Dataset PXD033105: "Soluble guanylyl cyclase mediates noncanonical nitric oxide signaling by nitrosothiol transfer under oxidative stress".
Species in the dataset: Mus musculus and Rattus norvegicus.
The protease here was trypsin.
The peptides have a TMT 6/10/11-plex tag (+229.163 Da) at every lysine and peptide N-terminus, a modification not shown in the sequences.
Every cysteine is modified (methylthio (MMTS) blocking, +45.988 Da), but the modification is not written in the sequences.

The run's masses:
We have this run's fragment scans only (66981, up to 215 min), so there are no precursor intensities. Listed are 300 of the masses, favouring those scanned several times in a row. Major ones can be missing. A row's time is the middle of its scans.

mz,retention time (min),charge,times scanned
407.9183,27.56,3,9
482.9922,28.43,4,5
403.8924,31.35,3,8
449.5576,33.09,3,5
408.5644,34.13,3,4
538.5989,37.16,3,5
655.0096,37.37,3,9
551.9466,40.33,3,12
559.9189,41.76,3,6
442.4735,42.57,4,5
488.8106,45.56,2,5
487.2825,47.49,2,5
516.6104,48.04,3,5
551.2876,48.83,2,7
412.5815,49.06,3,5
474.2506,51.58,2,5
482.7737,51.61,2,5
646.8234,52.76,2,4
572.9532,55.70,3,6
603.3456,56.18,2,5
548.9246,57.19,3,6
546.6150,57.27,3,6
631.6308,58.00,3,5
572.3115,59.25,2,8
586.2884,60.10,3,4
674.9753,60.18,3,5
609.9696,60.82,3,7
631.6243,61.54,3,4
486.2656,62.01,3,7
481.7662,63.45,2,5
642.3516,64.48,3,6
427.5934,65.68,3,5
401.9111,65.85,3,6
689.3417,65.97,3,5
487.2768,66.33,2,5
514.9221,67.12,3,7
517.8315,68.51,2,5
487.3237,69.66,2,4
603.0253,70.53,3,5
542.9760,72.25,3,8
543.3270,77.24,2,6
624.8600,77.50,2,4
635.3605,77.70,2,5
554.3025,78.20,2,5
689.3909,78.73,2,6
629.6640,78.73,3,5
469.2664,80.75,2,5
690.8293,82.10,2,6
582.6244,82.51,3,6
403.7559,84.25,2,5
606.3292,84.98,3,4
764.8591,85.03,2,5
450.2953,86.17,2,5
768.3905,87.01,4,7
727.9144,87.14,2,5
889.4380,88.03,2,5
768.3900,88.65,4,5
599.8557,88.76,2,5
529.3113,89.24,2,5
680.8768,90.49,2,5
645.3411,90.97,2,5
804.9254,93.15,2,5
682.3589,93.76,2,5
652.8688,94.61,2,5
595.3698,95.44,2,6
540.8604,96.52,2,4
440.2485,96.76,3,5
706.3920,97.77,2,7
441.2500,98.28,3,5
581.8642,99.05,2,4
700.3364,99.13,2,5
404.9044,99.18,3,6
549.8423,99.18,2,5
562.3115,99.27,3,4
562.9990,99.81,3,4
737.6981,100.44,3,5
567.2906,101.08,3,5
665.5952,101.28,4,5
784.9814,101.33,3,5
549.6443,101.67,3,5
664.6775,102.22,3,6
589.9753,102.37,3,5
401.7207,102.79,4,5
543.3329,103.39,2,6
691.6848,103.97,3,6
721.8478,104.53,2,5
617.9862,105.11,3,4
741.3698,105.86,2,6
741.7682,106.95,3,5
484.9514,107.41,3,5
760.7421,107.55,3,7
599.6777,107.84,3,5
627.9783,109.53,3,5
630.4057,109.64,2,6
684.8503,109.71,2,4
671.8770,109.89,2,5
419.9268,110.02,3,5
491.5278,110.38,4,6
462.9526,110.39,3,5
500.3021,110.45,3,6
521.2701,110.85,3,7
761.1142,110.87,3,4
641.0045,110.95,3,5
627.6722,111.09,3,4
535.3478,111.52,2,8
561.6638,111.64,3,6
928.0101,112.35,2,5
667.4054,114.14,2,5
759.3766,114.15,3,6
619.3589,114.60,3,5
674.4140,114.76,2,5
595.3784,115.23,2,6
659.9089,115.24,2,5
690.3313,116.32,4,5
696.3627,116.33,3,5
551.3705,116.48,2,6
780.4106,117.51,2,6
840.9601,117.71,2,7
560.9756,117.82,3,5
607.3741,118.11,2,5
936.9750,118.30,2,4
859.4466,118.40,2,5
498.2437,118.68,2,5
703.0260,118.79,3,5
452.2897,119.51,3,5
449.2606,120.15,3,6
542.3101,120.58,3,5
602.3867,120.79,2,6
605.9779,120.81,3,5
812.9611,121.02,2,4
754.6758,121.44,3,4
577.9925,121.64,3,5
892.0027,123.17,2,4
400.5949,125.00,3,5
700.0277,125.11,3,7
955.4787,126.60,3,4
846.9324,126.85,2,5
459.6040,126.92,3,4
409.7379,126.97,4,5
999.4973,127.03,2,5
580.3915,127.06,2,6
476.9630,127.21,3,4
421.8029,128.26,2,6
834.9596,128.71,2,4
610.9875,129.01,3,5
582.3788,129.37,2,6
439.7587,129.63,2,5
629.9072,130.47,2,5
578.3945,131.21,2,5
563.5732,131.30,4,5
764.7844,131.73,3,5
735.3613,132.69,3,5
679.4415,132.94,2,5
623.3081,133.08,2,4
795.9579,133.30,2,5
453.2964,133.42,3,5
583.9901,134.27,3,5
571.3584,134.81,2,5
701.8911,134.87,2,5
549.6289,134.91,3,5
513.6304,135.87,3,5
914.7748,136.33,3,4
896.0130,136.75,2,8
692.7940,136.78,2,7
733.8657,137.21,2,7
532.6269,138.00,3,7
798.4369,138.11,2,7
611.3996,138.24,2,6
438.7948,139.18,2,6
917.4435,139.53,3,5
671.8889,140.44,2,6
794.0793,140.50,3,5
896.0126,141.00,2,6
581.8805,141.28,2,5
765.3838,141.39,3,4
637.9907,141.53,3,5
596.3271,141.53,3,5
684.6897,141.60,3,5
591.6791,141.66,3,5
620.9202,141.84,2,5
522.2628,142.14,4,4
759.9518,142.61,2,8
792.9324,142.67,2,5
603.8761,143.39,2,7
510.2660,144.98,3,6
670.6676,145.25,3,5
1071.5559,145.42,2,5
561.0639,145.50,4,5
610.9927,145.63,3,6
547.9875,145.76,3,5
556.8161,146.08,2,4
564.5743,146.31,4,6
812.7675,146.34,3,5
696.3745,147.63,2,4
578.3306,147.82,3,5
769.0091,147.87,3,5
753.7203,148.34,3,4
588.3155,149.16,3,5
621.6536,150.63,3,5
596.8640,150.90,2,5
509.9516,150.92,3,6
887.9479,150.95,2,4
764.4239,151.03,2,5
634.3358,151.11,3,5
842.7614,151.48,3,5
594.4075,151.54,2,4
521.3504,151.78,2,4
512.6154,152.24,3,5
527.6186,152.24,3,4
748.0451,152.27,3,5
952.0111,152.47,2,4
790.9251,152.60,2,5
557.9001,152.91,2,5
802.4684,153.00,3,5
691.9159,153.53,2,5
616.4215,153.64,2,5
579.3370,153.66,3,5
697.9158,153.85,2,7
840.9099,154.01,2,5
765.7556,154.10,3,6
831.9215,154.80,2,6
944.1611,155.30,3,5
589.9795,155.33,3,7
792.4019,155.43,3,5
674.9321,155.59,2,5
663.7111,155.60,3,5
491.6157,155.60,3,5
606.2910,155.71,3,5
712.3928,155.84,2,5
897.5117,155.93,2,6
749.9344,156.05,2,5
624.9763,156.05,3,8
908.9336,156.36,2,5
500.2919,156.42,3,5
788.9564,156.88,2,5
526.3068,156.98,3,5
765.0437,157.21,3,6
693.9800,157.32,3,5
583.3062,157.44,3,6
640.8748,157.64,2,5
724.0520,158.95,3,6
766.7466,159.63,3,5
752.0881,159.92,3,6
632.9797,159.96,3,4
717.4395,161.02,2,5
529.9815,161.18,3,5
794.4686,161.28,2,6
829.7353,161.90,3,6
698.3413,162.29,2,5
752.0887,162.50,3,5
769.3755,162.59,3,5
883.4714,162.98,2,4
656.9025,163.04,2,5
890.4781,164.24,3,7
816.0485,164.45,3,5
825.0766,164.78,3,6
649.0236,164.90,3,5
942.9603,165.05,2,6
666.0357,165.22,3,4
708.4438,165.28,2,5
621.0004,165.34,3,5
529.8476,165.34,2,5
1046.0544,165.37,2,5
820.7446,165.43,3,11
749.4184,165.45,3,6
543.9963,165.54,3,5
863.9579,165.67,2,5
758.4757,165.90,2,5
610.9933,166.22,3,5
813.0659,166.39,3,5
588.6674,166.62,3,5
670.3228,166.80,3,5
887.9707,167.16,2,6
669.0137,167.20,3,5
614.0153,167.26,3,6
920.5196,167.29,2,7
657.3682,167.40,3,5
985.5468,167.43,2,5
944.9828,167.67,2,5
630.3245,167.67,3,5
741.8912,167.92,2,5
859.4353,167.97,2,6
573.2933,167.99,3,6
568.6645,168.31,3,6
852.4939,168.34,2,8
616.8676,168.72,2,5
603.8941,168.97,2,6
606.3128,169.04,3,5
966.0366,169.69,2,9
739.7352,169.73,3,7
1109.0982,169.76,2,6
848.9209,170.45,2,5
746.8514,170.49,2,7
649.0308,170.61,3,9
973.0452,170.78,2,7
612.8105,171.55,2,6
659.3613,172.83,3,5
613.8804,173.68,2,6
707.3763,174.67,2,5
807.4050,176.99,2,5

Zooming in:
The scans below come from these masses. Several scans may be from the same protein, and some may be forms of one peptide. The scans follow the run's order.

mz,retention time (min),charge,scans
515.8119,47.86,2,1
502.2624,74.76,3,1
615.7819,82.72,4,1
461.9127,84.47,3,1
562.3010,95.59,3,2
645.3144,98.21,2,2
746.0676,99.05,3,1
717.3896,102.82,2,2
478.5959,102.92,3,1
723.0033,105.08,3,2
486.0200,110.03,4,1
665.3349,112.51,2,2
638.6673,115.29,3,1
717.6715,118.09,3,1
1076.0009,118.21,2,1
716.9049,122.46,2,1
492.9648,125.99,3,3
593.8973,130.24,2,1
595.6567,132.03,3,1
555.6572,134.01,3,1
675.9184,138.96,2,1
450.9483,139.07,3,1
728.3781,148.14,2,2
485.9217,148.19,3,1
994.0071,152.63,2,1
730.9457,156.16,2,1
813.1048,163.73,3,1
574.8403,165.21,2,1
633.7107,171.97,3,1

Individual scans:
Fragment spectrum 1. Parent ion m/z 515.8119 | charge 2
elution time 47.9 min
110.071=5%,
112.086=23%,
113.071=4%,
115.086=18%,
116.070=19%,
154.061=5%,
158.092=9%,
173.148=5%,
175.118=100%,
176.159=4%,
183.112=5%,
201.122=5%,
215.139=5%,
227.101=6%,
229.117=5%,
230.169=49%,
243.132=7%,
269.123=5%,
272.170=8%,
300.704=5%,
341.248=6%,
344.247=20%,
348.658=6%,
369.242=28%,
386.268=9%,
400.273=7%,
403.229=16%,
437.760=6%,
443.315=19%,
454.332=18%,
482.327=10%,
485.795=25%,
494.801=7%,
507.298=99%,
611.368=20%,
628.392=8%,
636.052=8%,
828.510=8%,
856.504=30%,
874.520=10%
Candidates: unassigned

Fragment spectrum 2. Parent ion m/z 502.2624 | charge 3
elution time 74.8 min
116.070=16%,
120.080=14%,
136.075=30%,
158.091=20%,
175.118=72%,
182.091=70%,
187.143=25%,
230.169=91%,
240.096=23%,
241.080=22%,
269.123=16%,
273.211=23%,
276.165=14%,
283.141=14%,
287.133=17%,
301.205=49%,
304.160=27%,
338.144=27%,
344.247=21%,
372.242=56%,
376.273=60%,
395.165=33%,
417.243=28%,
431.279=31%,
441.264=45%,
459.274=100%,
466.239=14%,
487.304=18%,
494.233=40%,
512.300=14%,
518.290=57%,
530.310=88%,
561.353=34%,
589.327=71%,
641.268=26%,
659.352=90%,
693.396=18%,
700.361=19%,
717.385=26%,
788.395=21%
Candidates: {"AASAEEQATIER": 0.99}
Peak identities:
459.274 → b_3
230.169 → tag ion
659.352 → b_5
530.310 → b_4
175.118 → y_1
589.327 → y_5
518.290 → y_4
372.242 → b_2
301.205 → b_1
441.264 → b_3-H2O
431.279 → a_3
417.243 → y_3
304.160 → y_2
717.385 → y_6
273.211 → a_1
788.395 → b_6
344.247 → a_2
158.091 → y_1-NH3
700.361 → y_6-NH3
287.133 → y_2-NH3
512.300 → b_4-H2O

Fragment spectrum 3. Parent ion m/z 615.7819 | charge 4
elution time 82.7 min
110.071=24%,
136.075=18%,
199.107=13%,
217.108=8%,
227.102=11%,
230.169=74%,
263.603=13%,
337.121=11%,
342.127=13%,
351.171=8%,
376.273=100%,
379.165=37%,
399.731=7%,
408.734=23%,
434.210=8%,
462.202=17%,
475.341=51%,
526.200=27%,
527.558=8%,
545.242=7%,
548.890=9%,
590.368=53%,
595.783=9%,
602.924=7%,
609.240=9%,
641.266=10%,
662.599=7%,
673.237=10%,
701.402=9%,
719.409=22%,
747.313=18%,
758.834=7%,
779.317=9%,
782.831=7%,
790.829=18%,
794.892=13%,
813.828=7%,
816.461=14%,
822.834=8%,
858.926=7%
Candidates: {"CM(+15.99)M(+15.99)AQYNRHDSPEDVK": 0.99}
Peak identities:
376.273 → y_1
230.169 → tag ion
590.368 → y_3
475.341 → y_2
379.165 → b_1
526.200 → b_2
110.071 → imm(H)
408.734 → y_5++
719.409 → y_4
136.075 → imm(Y)
462.202 → b_2-CH4SO
816.461 → y_5
794.892 → y_11++
199.107 → int. PE-CO
342.127 → int. PED
227.102 → int. PE
673.237 → b_3
609.240 → b_3-CH4SO
548.890 → b_11+++
779.317 → b_10++
701.402 → y_4-H2O
351.171 → a_1
434.210 → int. YNR
822.834 → b_11++
858.926 → y_12++
399.731 → y_5-H2O++
813.828 → b_11-H2O++
662.599 → b_14+++

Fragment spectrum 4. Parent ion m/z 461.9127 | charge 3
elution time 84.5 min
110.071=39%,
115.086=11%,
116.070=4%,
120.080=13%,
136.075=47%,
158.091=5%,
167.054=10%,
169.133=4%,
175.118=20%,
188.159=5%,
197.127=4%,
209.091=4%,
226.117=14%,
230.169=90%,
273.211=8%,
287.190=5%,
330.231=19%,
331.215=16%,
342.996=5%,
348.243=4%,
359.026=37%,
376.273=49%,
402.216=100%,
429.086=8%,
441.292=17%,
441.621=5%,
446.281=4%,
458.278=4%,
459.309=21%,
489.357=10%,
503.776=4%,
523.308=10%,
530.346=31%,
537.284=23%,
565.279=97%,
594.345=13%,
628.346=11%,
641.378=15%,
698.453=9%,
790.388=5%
Candidates: {"GDYPQAM(+15.99)K": 0.99}
Peak identities:
402.216 → b_2
565.279 → b_3
230.169 → tag ion
376.273 → y_1
136.075 → imm(Y)
530.346 → y_3-CH4SO
537.284 → a_3
459.309 → y_2-CH4SO
226.117 → int. PQ
594.345 → y_3
523.308 → y_2
287.190 → b_1
790.388 → b_5

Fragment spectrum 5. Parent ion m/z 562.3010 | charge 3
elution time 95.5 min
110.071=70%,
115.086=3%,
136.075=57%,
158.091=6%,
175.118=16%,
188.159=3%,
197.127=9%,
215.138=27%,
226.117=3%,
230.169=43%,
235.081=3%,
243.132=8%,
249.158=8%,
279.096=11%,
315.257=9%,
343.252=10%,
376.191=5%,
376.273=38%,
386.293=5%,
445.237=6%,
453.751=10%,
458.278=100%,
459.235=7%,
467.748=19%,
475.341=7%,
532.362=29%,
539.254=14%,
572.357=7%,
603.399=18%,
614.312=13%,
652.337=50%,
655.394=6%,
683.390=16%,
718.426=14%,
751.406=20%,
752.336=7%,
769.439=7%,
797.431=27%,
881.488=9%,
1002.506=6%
Candidates: {"LDPQNHVLYSNR": 0.99}
Peak identities:
458.278 → b_2
110.071 → imm(H)
136.075 → imm(Y)
652.337 → y_5
230.169 → tag ion
797.431 → b_5
751.406 → y_6
467.748 → b_6++
683.390 → b_4
175.118 → y_1
539.254 → y_4
614.312 → y_10++
343.252 → b_1
315.257 → a_1
459.235 → b_6-NH3++
769.439 → a_5
1002.506 → y_8
158.091 → y_1-NH3
655.394 → a_4
376.191 → y_3
226.117 → int. PQ

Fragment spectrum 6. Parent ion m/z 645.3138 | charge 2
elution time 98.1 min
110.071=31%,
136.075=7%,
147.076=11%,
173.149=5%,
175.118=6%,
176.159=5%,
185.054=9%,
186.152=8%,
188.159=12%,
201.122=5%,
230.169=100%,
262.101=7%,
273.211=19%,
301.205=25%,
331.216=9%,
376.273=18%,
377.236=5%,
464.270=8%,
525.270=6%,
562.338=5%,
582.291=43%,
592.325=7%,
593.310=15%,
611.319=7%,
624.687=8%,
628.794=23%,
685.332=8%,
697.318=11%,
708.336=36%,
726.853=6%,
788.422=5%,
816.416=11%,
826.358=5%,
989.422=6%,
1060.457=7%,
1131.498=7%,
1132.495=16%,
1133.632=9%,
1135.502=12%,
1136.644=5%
Candidates: {"AYEDGCK": 0.99}
Peak identities:
230.169 → tag ion
582.291 → y_3
708.336 → b_4
301.205 → b_1
273.211 → a_1
376.273 → y_1
593.310 → b_3
697.318 → y_4
464.270 → b_2
136.075 → imm(Y)
525.270 → y_2
989.422 → y_6
826.358 → y_5

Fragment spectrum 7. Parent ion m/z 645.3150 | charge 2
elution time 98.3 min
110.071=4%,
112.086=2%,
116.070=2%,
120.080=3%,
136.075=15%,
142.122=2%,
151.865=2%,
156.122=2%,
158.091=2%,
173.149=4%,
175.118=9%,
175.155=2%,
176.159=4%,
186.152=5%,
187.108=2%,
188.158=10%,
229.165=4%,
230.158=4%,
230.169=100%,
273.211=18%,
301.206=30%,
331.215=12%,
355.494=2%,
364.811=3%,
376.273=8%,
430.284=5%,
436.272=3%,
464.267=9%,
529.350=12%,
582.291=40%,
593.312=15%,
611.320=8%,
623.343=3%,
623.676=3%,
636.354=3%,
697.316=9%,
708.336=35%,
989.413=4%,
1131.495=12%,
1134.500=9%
The same precursor as scan 6 and at about the same time. Recurring here: that scan's b_1, b_2, b_3, b_4, y_1, y_3, y_4 and y_6.
Candidates: {"AYEDGCK": 0.99}
Peak identities:
230.169 → tag ion
582.291 → y_3
708.336 → b_4
301.206 → b_1
273.211 → a_1
136.075 → imm(Y)
593.312 → b_3
697.316 → y_4
464.267 → b_2
376.273 → y_1
989.413 → y_6
436.272 → a_2

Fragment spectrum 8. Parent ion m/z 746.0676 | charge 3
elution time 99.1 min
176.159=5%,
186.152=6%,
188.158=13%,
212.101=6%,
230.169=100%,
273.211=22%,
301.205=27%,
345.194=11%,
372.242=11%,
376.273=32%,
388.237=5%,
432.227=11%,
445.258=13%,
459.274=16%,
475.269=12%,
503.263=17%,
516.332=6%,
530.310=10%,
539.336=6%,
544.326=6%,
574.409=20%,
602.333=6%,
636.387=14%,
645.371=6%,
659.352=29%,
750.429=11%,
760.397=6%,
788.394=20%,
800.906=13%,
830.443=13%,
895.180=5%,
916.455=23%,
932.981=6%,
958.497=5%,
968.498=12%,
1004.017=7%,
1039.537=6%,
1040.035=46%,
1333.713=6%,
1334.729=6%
Relative to scan 2, the neutral mass is about 731.42 Da heavier. The peaks in common include scan 2's b_1, b_2, b_3, b_4, b_5 and b_6.
Candidates: {"AASAEEQATIERNPYK": 0.99}
Peak identities:
230.169 → tag ion
376.273 → y_1
659.352 → b_5
301.205 → b_1
916.455 → b_7
273.211 → a_1
788.394 → b_6
459.274 → b_3
636.387 → y_3
445.258 → y_5-NH3++
800.906 → b_13++
968.498 → y_15++
750.429 → y_4
372.242 → b_2
530.310 → b_4
932.981 → y_14++
760.397 → a_6
212.101 → int. NP
539.336 → y_2

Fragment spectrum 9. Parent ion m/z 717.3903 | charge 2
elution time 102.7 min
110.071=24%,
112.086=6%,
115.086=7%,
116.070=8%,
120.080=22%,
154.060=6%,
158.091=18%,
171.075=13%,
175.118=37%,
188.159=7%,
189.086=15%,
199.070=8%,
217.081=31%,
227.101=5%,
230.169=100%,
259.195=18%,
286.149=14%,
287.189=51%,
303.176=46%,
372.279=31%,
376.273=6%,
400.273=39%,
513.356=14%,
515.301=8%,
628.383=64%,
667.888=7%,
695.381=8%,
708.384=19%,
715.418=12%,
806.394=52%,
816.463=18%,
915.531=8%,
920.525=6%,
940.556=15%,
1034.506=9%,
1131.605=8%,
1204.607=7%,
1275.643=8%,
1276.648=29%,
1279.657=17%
Candidates: {"GIIDSTVSEQR": 0.99}
Peak identities:
230.169 → tag ion
628.383 → b_4
806.394 → y_7
287.189 → b_1
303.176 → y_2
400.273 → b_2
175.118 → y_1
217.081 → int. SE
372.279 → a_2
708.384 → parent-H2O++
259.195 → a_1
158.091 → y_1-NH3
816.463 → b_6
189.086 → int. ST
513.356 → b_3
286.149 → y_2-NH3
171.075 → int. ST-H2O
715.418 → b_5
1034.506 → y_9
199.070 → int. SE-H2O
915.531 → b_7
1131.605 → b_9
112.086 → imm(R-NH3)

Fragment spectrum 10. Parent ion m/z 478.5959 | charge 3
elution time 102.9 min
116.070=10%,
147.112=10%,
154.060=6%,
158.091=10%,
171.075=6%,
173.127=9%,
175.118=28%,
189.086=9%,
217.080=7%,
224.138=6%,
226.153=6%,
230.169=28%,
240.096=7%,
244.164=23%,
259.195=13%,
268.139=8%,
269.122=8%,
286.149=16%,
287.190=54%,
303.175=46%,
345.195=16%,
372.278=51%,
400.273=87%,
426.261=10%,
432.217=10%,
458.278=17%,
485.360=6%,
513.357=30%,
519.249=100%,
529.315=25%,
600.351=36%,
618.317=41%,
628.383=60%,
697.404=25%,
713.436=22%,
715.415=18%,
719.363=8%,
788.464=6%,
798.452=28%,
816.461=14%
The same neutral mass as scan 9, in a different charge state and at about the same time. Recurring here: that scan's b_1, b_2, b_3, b_4, b_5, b_6, y_1 and y_2.
Candidates: {"GIIDSTVSEQR": 0.99}
Peak identities:
519.249 → y_4
400.273 → b_2
628.383 → b_4
287.190 → b_1
372.278 → a_2
303.175 → y_2
618.317 → y_5
513.357 → b_3
175.118 → y_1
230.169 → tag ion
798.452 → b_6-H2O
697.404 → b_5-H2O
715.415 → b_5
286.149 → y_2-NH3
816.461 → b_6
259.195 → a_1
432.217 → y_3
158.091 → y_1-NH3
189.086 → int. ST
719.363 → y_6
217.080 → int. SE
171.075 → int. ST-H2O
788.464 → a_6
485.360 → a_3

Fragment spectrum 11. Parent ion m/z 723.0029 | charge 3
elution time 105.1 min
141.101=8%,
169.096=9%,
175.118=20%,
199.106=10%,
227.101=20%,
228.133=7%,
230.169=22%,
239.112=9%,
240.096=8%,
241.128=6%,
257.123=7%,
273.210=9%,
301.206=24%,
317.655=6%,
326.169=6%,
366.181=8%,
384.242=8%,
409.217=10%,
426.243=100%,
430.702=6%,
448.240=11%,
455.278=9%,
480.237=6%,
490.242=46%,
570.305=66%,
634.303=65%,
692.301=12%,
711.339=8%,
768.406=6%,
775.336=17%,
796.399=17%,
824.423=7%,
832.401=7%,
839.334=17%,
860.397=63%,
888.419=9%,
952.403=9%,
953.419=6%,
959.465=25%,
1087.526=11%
Candidates: {"AM(+15.99)ADPEVQQIMSDPAM(+31.99)R": 0.45, "AM(+15.99)ADPEVQQIM(+31.99)SDPAMR": 0.45, "other": 0.10}
Peak identities for the leading candidate:
570.305 → b_4-CH4SO
634.303 → b_4
860.397 → b_6
959.465 → b_7
301.206 → b_1
230.169 → tag ion
175.118 → y_1
839.334 → y_7
796.399 → b_6-CH4SO
1087.526 → b_8
448.240 → b_2
455.278 → b_3-CH4SO
273.210 → a_1
384.242 → b_2-CH4SO
832.401 → a_6
326.169 → int. PEV

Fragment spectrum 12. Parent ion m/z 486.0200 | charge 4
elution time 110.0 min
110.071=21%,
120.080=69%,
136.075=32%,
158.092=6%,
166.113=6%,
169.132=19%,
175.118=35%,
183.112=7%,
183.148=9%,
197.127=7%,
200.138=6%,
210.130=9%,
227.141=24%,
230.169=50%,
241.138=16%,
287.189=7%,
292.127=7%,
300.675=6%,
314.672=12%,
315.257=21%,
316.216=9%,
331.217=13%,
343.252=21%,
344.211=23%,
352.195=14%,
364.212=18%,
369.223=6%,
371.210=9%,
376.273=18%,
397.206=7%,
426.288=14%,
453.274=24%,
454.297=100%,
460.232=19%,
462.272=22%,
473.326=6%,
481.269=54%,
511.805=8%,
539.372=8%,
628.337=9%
Candidates: {"GGHFYQVPVPLADRR": 0.99}
Peak identities:
120.080 → imm(F)
481.269 → b_3
230.169 → tag ion
175.118 → y_1
136.075 → imm(Y)
453.274 → a_3
344.211 → b_2
462.272 → y_8++
110.071 → imm(H)
460.232 → b_6++
169.132 → int. VP-CO
364.212 → y_6++
241.138 → b_3++
331.217 → y_2
314.672 → b_4++
628.337 → b_4
316.216 → a_2
511.805 → y_9++
287.189 → b_1
292.127 → int. YQ
397.206 → int. PLAD
197.127 → int. VP
166.113 → y_2++
158.092 → y_1-NH3

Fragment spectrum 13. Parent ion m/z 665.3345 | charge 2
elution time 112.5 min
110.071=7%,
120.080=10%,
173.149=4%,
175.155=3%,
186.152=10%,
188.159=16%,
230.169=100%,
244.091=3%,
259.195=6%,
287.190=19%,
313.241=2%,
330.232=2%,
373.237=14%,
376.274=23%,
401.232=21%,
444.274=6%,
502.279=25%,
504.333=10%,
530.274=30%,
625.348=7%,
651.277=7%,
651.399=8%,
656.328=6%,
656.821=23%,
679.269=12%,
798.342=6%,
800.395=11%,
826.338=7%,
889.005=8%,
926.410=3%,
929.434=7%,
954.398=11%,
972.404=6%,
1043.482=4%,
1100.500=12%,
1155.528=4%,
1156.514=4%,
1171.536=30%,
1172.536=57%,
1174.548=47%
Candidates: {"GNECFQK": 0.99}
Peak identities:
230.169 → tag ion
530.274 → b_3
502.279 → a_3
376.274 → y_1
656.821 → parent-NH3++
401.232 → b_2
287.190 → b_1
373.237 → a_2
679.269 → b_4
954.398 → b_6
800.395 → y_4
504.333 → y_2
120.080 → imm(F)
651.399 → y_3
826.338 → b_5
651.277 → a_4
929.434 → y_5
798.342 → a_5
259.195 → a_1
656.328 → parent-H2O++
1043.482 → y_6
244.091 → int. NE

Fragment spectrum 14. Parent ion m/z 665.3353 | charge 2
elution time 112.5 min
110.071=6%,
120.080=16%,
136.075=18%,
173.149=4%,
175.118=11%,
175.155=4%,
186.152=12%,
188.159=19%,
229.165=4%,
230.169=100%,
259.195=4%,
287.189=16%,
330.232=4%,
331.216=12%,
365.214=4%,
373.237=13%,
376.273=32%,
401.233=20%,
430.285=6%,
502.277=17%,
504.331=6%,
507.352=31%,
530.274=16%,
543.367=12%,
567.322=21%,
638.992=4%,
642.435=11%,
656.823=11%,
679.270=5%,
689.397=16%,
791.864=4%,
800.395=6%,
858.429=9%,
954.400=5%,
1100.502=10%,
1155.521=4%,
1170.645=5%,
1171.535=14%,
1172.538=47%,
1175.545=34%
The same precursor as scan 13 and at about the same time. The peaks in common include that scan's b_1, b_2, b_3, b_4, b_6, y_1, y_2 and y_4.
Candidates: {"GNECFQK": 0.99}
Peak identities:
230.169 → tag ion
376.273 → y_1
401.233 → b_2
502.277 → a_3
287.189 → b_1
120.080 → imm(F)
530.274 → b_3
373.237 → a_2
656.823 → parent-NH3++
800.395 → y_4
504.331 → y_2
954.400 → b_6
679.270 → b_4
259.195 → a_1

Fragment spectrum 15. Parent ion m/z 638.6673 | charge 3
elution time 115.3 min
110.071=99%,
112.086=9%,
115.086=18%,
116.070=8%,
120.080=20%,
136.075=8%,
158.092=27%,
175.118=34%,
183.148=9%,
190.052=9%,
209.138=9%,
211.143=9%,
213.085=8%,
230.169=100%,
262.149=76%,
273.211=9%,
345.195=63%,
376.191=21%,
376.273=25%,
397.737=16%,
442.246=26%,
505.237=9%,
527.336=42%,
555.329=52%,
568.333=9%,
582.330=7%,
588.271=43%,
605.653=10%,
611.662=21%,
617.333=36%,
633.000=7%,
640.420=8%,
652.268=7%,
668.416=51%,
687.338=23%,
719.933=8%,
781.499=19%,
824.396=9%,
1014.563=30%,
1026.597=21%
Candidates: {"DPLLLSGTHVM(+15.99)EGSGR": 0.99}
Peak identities:
230.169 → tag ion
110.071 → imm(H)
345.195 → b_1
555.329 → b_3
668.416 → b_4
588.271 → y_6-CH4SO
527.336 → a_3
617.333 → parent-CH4SO+++
175.118 → y_1
158.092 → y_1-NH3
442.246 → b_2
687.338 → y_7-CH4SO
376.191 → y_4
1026.597 → b_8
781.499 → b_5
183.148 → int. PL-CO
824.396 → y_8-CH4SO
112.086 → imm(R-NH3)
505.237 → y_5
211.143 → int. PL
640.420 → a_4
652.268 → y_6
582.330 → b_9++

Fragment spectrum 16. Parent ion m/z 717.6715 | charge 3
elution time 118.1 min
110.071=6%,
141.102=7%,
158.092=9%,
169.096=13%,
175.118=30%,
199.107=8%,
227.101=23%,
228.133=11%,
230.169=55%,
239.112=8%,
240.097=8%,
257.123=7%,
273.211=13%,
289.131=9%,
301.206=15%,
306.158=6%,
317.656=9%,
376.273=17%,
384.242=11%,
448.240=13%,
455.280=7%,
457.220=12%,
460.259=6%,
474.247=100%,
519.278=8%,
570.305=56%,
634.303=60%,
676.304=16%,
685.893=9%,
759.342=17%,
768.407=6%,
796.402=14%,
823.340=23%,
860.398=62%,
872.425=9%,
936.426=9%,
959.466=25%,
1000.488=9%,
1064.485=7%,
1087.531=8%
Candidates: {"AM(+15.99)ADPEVQQIM(+15.99)SDPAMR": 0.99}
Peak identities:
474.247 → y_4
860.398 → b_6
634.303 → b_4
570.305 → b_4-CH4SO
230.169 → tag ion
175.118 → y_1
959.466 → b_7
823.340 → y_7
227.101 → int. PE
759.342 → y_7-CH4SO
676.304 → y_6
301.206 → b_1
796.402 → b_6-CH4SO
448.240 → b_2
273.211 → a_1
169.096 → int. PA
457.220 → y_4-NH3
384.242 → b_2-CH4SO
228.133 → int. VQ
158.092 → y_1-NH3
1000.488 → y_9-CH4SO
289.131 → y_2-NH3
872.425 → y_8-CH4SO
936.426 → y_8
199.107 → int. PE-CO
519.278 → b_3
1087.531 → b_8
141.102 → int. PA-CO
257.123 → int. QQ
1064.485 → y_9
455.280 → b_3-CH4SO
306.158 → y_2

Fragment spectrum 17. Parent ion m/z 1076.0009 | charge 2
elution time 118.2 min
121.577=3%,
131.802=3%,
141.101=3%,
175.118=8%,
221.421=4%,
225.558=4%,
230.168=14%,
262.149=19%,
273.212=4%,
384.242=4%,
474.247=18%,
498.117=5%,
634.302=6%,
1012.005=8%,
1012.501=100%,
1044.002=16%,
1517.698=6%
The same neutral mass as scan 16, in a different charge state and at about the same time. Recurring here: scan 16's b_4, y_1 and y_4.
Candidates: {"AM(+15.99)ADPEVQQIM(+15.99)SDPAMR": 0.60, "other": 0.40}
Peak identities:
474.247 → y_4
1044.002 → parent-CH4SO++
230.168 → tag ion
175.118 → y_1
1517.698 → y_13
634.302 → b_4
273.212 → a_1
384.242 → b_2-CH4SO

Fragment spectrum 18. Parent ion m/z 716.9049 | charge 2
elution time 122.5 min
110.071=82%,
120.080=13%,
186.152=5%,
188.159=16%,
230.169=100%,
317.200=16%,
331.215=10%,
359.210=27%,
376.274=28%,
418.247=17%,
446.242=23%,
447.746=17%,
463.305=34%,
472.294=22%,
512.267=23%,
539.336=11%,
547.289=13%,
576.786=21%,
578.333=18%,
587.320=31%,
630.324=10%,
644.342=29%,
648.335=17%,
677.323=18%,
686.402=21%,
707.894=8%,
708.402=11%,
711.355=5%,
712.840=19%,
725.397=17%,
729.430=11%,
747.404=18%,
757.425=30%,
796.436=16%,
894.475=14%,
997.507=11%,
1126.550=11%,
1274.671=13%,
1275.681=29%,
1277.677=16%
Candidates: {"SETTVFYK": 0.99}
Peak identities:
230.169 → tag ion
376.274 → y_1
446.242 → b_2
686.402 → y_3
747.404 → b_5
418.247 → a_2
648.335 → b_4
317.200 → b_1
894.475 → b_6
547.289 → b_3
120.080 → imm(F)
539.336 → y_2
708.402 → parent-H2O++ M+1
630.324 → b_4-H2O
707.894 → parent-H2O++

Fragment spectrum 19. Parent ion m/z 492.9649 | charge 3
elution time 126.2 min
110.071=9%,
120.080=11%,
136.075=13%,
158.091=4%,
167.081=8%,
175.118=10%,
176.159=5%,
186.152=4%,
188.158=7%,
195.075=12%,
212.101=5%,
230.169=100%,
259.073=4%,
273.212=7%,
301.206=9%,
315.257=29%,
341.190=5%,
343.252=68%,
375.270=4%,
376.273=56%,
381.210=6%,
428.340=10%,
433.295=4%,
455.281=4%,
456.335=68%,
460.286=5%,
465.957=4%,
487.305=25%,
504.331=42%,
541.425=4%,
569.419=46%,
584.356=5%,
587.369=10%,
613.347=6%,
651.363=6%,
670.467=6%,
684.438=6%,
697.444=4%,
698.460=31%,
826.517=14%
Candidates: {"LILEQM(+15.99)QK": 0.99}
Peak identities:
230.169 → tag ion
456.335 → b_2
343.252 → b_1
376.273 → y_1
569.419 → b_3
504.331 → y_2
698.460 → b_4
315.257 → a_1
487.305 → y_2-NH3
826.517 → b_5
587.369 → y_3-CH4SO
428.340 → a_2
651.363 → y_3
670.467 → a_4
341.190 → y_6+++
541.425 → a_3

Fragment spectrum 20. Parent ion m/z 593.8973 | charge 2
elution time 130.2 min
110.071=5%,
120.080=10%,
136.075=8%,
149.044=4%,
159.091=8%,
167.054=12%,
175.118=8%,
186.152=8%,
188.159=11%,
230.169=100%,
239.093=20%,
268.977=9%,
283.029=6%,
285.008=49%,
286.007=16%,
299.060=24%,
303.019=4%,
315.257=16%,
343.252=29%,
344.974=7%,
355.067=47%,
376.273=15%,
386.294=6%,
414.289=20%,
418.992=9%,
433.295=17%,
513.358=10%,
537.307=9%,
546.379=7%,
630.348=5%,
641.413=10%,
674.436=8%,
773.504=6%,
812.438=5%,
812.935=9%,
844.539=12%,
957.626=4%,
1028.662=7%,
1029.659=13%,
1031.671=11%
Candidates: {"LAVQIGK": 0.99}
Peak identities:
230.169 → tag ion
343.252 → b_1
414.289 → b_2
433.295 → y_2
315.257 → a_1
376.273 → y_1
844.539 → y_6
641.413 → b_4
513.358 → b_3
674.436 → y_4
546.379 → y_3
773.504 → y_5
386.294 → a_2

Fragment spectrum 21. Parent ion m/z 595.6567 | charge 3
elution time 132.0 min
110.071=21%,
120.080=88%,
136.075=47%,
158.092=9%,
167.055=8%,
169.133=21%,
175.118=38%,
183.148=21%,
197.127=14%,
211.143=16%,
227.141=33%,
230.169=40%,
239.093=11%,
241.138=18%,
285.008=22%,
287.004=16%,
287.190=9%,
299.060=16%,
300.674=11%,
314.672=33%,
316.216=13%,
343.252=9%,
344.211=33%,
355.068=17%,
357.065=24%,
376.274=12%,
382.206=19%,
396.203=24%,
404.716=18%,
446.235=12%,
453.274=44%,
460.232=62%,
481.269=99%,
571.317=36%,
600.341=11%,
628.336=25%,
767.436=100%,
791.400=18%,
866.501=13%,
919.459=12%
Against scan 12, the neutral mass is about 156.10 Da lighter. Recurring here: that scan's b_1, b_2, b_3, b_3++, b_4, b_4++, b_6++ and y_1.
Candidates: {"GGHFYQVPVPLADR": 0.99}
Peak identities:
767.436 → y_7
481.269 → b_3
120.080 → imm(F)
460.232 → b_6++
136.075 → imm(Y)
453.274 → a_3
230.169 → tag ion
175.118 → y_1
571.317 → y_5
314.672 → b_4++
344.211 → b_2
628.336 → b_4
396.203 → b_5++
110.071 → imm(H)
183.148 → int. PL-CO
169.133 → int. VP-CO
791.400 → b_5
241.138 → b_3++
211.143 → int. PL
197.127 → int. VP
866.501 → y_8
316.216 → a_2
919.459 → b_6
600.341 → a_4
158.092 → y_1-NH3
287.190 → b_1

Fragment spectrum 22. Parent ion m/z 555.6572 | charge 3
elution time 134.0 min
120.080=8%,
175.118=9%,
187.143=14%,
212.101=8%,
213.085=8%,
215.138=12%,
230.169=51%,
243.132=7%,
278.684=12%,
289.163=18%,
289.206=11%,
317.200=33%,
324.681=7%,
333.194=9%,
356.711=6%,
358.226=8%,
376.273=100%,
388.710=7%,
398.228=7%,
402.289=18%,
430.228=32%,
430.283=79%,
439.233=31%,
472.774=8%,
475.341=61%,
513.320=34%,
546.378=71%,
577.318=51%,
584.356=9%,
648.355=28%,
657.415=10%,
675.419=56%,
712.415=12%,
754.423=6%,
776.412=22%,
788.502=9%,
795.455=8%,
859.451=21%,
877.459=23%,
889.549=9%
Candidates: {"SLM(+15.99)AQTLEAVK": 0.99}
Peak identities:
376.273 → y_1
430.283 → b_2
546.378 → y_3
475.341 → y_2
675.419 → y_4
230.169 → tag ion
577.318 → b_3
513.320 → b_3-CH4SO
317.200 → b_1
648.355 → b_4
877.459 → b_6
776.412 → b_5
859.451 → b_6-H2O
402.289 → a_2
187.143 → int. TL-CO
712.415 → b_5-CH4SO
215.138 → int. TL
289.206 → a_1
657.415 → y_4-H2O
584.356 → b_4-CH4SO
889.549 → y_6
788.502 → y_5
243.132 → int. LE

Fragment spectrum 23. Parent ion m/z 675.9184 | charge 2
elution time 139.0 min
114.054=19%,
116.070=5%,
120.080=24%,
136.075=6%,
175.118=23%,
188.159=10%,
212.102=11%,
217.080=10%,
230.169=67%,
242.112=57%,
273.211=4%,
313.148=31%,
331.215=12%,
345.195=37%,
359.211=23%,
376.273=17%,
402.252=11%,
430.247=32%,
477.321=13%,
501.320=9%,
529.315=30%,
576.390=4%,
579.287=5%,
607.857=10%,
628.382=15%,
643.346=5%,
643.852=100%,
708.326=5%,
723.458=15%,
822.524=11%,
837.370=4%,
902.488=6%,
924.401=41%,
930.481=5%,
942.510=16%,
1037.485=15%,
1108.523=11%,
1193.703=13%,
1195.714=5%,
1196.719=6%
Candidates: {"EAVVFVTK": 0.99}
Peak identities:
230.169 → tag ion
430.247 → b_2
529.315 → b_3
120.080 → imm(F)
359.211 → b_1
376.273 → y_1
628.382 → b_4
723.458 → y_4
477.321 → y_2
331.215 → a_1
822.524 → y_5
402.252 → a_2
501.320 → a_3
576.390 → y_3

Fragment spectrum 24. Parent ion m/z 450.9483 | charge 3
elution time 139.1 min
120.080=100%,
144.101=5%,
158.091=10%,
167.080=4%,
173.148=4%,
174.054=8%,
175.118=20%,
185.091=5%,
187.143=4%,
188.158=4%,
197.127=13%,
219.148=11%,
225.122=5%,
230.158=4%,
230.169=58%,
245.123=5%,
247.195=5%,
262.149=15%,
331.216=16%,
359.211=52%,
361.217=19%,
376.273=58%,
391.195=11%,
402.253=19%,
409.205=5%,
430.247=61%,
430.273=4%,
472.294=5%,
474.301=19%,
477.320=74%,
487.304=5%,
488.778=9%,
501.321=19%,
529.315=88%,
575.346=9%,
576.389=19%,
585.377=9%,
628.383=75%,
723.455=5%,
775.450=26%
The same neutral mass as scan 23, in a different charge state and at about the same time. The peaks in common include that scan's b_1, b_2, b_3, b_4, y_1, y_2, y_3 and y_4.
Candidates: {"EAVVFVTK": 0.99}
Peak identities:
120.080 → imm(F)
529.315 → b_3
628.383 → b_4
477.320 → y_2
430.247 → b_2
230.169 → tag ion
376.273 → y_1
359.211 → b_1
775.450 → b_5
576.389 → y_3
402.253 → a_2
501.321 → a_3
331.216 → a_1
723.455 → y_4
230.158 → y_2-H2O++

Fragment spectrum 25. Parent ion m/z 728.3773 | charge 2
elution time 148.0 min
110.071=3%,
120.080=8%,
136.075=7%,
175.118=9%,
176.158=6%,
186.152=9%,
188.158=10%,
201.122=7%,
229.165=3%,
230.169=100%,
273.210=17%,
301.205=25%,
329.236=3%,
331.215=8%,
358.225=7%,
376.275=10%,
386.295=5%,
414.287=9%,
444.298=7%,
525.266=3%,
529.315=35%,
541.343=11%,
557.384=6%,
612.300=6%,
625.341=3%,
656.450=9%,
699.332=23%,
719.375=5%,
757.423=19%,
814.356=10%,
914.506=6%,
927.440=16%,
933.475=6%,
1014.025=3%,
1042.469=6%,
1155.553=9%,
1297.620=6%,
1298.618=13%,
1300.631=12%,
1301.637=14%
Candidates: {"ALDLDSSCK": 0.99}
Peak identities:
230.169 → tag ion
529.315 → b_3
301.205 → b_1
699.332 → y_4
757.423 → b_5
273.210 → a_1
927.440 → y_6
376.275 → y_1
814.356 → y_5
1155.553 → y_8
414.287 → b_2
612.300 → y_3
1042.469 → y_7
386.295 → a_2
719.375 → parent-H2O++
525.266 → y_2

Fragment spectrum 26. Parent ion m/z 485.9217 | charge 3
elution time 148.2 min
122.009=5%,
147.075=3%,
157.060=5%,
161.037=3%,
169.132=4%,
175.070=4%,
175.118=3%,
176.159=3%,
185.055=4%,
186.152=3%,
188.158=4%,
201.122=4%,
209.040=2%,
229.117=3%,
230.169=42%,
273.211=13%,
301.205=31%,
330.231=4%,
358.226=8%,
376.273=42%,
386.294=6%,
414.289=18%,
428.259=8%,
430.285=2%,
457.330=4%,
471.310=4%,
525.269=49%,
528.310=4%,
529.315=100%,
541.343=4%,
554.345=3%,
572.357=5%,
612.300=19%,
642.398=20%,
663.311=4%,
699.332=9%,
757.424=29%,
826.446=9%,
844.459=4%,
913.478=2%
Same neutral mass as scan 25, at another charge and at about the same time. Shared peaks include scan 25's b_1, b_2, b_3, b_5, y_1, y_2, y_3 and y_4.
Candidates: {"ALDLDSSCK": 0.99}
Peak identities:
529.315 → b_3
525.269 → y_2
376.273 → y_1
230.169 → tag ion
301.205 → b_1
757.424 → b_5
642.398 → b_4
612.300 → y_3
414.289 → b_2
273.211 → a_1
699.332 → y_4
826.446 → b_6-H2O
386.294 → a_2
157.060 → int. SS-H2O
201.122 → int. LD-CO
175.070 → int. SS
844.459 → b_6
229.117 → int. LD
147.075 → int. SS-CO
913.478 → b_7-H2O

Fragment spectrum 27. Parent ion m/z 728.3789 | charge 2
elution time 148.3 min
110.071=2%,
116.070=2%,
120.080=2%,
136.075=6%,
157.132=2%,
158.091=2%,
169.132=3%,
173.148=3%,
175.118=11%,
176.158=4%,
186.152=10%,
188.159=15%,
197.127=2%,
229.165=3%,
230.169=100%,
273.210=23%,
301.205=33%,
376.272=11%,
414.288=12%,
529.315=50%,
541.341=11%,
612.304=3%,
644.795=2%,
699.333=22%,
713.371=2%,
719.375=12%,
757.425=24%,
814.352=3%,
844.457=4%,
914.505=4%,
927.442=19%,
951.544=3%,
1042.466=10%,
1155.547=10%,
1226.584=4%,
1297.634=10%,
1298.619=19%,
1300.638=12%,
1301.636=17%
The same neutral mass as scan 26, at another charge and at about the same time. Shared peaks include that scan's b_1, b_2, b_3, b_5, b_6, y_1, y_3 and y_4.
Candidates: {"ALDLDSSCK": 0.99}
Peak identities:
230.169 → tag ion
529.315 → b_3
301.205 → b_1
757.425 → b_5
273.210 → a_1
699.333 → y_4
927.442 → y_6
414.288 → b_2
719.375 → parent-H2O++
376.272 → y_1
1155.547 → y_8
1042.466 → y_7
844.457 → b_6
814.352 → y_5
612.304 → y_3

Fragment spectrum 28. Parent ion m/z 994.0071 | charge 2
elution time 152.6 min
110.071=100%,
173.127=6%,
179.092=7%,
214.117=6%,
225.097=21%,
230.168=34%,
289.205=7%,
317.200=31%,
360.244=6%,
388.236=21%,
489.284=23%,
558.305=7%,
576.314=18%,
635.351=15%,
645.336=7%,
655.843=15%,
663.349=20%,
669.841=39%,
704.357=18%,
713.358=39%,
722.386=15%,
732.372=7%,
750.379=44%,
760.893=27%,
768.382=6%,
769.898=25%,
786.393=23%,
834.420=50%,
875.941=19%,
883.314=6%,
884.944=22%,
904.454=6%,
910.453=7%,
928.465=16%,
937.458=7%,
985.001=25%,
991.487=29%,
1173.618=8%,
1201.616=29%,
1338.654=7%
Candidates: {"SATSSSPGSPLHSLETSL": 0.70, "SATSSSPGSPIHSLETSL": 0.30}
Peak identities for the leading candidate:
110.071 → imm(H)
834.420 → b_15++
750.379 → b_6
713.358 → b_13++
669.841 → b_12++
230.168 → tag ion
317.200 → b_1
1201.616 → b_11
991.487 → b_9
760.893 → b_14-H2O++
985.001 → parent-H2O++
769.898 → b_14++
786.393 → y_7
489.284 → b_3
884.944 → b_16++
388.236 → b_2
225.097 → int. HS
663.349 → b_5
875.941 → b_16-H2O++
704.357 → b_13-H2O++
576.314 → b_4
928.465 → b_17++
722.386 → a_6
635.351 → a_5
1173.618 → a_11
558.305 → b_4-H2O
289.205 → a_1
645.336 → b_5-H2O
732.372 → b_6-H2O
904.454 → b_8
768.382 → y_7-H2O
360.244 → a_2

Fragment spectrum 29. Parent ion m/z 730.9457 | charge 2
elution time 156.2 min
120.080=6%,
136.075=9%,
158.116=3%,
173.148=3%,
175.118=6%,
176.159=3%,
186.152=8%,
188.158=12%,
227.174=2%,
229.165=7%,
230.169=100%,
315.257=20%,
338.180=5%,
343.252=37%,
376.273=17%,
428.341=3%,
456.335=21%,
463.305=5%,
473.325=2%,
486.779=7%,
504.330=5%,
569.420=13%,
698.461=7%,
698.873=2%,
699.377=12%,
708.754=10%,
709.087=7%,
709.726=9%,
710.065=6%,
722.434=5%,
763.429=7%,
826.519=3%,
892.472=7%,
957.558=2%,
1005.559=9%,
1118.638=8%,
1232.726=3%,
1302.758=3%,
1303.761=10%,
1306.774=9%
Compared with scan 19, the neutral mass is about 16.00 Da lighter. The peaks in common include scan 19's b_1, b_2, b_3, b_4, b_5, y_1 and y_2.
Candidates: {"LILEQMQK": 0.99}
Peak identities:
230.169 → tag ion
343.252 → b_1
456.335 → b_2
315.257 → a_1
376.273 → y_1
569.420 → b_3
1005.559 → y_6
1118.638 → y_7
698.461 → b_4
763.429 → y_4
892.472 → y_5
722.434 → parent-NH3++
504.330 → y_2
428.341 → a_2
826.519 → b_5
957.558 → b_6

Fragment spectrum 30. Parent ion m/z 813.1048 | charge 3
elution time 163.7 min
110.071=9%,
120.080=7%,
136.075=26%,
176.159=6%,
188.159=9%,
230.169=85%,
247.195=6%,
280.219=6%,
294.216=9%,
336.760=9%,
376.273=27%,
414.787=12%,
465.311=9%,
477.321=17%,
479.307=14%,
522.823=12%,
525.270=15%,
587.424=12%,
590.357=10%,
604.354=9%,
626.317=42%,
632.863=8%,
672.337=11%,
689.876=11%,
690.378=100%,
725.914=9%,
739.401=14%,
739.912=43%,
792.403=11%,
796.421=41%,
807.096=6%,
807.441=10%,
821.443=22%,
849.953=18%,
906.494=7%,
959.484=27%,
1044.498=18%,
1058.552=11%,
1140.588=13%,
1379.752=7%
Candidates: {"KIQESYGDVYGICTK": 0.99}
Peak identities:
690.378 → b_8++
230.169 → tag ion
739.912 → b_9++
626.317 → y_3
796.421 → y_5
376.273 → y_1
959.484 → y_6
136.075 → imm(Y)
821.443 → b_10++
849.953 → b_11++
477.321 → y_2
739.401 → y_4
479.307 → b_4++
414.787 → b_3++
522.823 → b_5++
587.424 → b_1
1058.552 → y_7
294.216 → b_1++
604.354 → b_6++
632.863 → b_7++
906.494 → b_12++
1379.752 → b_8
807.096 → parent-H2O+++

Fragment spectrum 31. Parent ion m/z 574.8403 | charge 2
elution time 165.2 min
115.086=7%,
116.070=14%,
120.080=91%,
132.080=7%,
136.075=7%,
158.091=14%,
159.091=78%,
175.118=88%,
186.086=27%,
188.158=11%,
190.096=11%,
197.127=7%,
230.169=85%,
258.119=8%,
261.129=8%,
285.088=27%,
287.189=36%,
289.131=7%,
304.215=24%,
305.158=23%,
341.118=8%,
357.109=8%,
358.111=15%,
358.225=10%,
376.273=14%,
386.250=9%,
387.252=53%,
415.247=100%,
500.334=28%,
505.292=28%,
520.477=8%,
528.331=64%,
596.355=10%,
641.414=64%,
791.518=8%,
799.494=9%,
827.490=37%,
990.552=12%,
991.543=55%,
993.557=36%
Candidates: {"GQILWFR": 0.80, "other": 0.20}
Peak identities:
415.247 → b_2
120.080 → imm(F)
175.118 → y_1
230.169 → tag ion
159.091 → imm(W)
641.414 → b_4
528.331 → b_3
387.252 → a_2
827.490 → b_5
287.189 → b_1
500.334 → a_3
305.158 → y_2-NH3
158.091 → y_1-NH3
799.494 → a_5

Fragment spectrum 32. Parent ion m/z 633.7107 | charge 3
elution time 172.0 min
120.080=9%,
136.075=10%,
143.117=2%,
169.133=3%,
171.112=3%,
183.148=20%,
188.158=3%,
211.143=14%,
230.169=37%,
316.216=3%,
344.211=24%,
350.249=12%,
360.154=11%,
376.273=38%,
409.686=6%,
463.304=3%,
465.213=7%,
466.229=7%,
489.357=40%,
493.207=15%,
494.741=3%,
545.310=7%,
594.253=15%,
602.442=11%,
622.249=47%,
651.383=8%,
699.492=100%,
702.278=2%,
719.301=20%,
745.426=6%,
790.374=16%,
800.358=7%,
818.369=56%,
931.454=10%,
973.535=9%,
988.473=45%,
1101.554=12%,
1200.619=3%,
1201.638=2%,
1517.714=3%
Candidates: {"NCEPVIGLVPILK": 0.99}
Peak identities:
699.492 → y_4
818.369 → b_5
622.249 → b_3
988.473 → b_7
489.357 → y_2
376.273 → y_1
230.169 → tag ion
344.211 → b_1
183.148 → int. PI-CO
719.301 → b_4
790.374 → a_5
594.253 → a_3
493.207 → b_2
211.143 → int. PI
1101.554 → b_8
350.249 → y_4++
602.442 → y_3
931.454 → b_6
465.213 → a_2
800.358 → b_5-H2O
171.112 → int. IG
316.216 → a_1
1200.619 → b_9
143.117 → int. IG-CO
702.278 → b_4-NH3

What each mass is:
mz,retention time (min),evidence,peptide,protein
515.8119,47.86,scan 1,not assigned,-
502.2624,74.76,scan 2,AASAEEQATIER,Mrps7
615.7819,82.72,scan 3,CM(+15.99)M(+15.99)AQYNRHDSPEDVK,Stip1
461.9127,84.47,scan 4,GDYPQAM(+15.99)K,Stip1
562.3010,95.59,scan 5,LDPQNHVLYSNR,Stip1
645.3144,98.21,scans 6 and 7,AYEDGCK,Stip1
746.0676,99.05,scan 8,AASAEEQATIERNPYK,Mrps7
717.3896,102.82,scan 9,GIIDSTVSEQR,Atp2b1
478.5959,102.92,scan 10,GIIDSTVSEQR,Atp2b1
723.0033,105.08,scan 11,AM(+15.99)ADPEVQQIMSDPAM(+31.99)R (site uncertain),Stip1
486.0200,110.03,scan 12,GGHFYQVPVPLADRR,Mrps7
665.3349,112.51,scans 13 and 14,GNECFQK,Stip1
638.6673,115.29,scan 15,DPLLLSGTHVM(+15.99)EGSGR,Atp2b1
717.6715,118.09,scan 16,AM(+15.99)ADPEVQQIM(+15.99)SDPAMR,Stip1
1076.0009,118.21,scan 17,AM(+15.99)ADPEVQQIM(+15.99)SDPAMR (uncertain),"Stip1, if the peptide is right"
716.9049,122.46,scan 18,SETTVFYK,Ccl2
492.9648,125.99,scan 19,LILEQM(+15.99)QK,Stip1
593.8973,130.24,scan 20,LAVQIGK,Atp2b1 (or a close relative)
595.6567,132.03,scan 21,GGHFYQVPVPLADR,Mrps7
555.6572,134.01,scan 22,SLM(+15.99)AQTLEAVK,Mrps7
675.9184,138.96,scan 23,EAVVFVTK,Ccl2
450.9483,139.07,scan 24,EAVVFVTK,Ccl2
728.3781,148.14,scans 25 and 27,ALDLDSSCK,Stip1
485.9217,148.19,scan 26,ALDLDSSCK,Stip1
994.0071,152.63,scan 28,SATSSSPGSPLHSLETSL (I or L uncertain),Atp2b1 (or a close relative)
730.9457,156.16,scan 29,LILEQMQK,Stip1
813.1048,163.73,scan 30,KIQESYGDVYGICTK,Atp2b1
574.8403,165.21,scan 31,GQILWFR (uncertain),"Atp2b1 (or a close relative), if the peptide is right"
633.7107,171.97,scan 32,NCEPVIGLVPILK,Mrps7

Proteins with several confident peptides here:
- Scans 2, 8, 12, 21, 22 and 32: 6 peptides of Small ribosomal subunit protein uS7m (Mrps7, Q5I0K8, Rattus norvegicus). These scans cover residues 109-119, 128-143 and 151-178 of its 242 residues.
- Scans 3, 4, 5, 6, 7, 11, 13, 14, 16, 19, 25, 26, 27 and 29: 8 peptides of Stress-induced-phosphoprotein 1 (Stip1, O35814, Rattus norvegicus). These scans cover residues 33-44, 57-63, 367-381, 454-462, 471-486 and 489-513 of its 543 residues. Scan 17 may belong here too.
- Scans 9, 10, 15, 20, 28 and 30: 5 peptides of Plasma membrane calcium-transporting ATPase 1 (Atp2b1, P11505, Rattus norvegicus). These scans cover residues 48-62, 257-272, 369-375, 779-789 and 1203-1220 of its 1220 residues. 2 of the peptides could also come from a close relative. Scan 31 may belong here too.
- Scans 18, 23 and 24: 2 peptides of C-C motif chemokine 2 (Ccl2, P14844, Rattus norvegicus). These scans cover residues 62-69 and 97-104 of its 148 residues.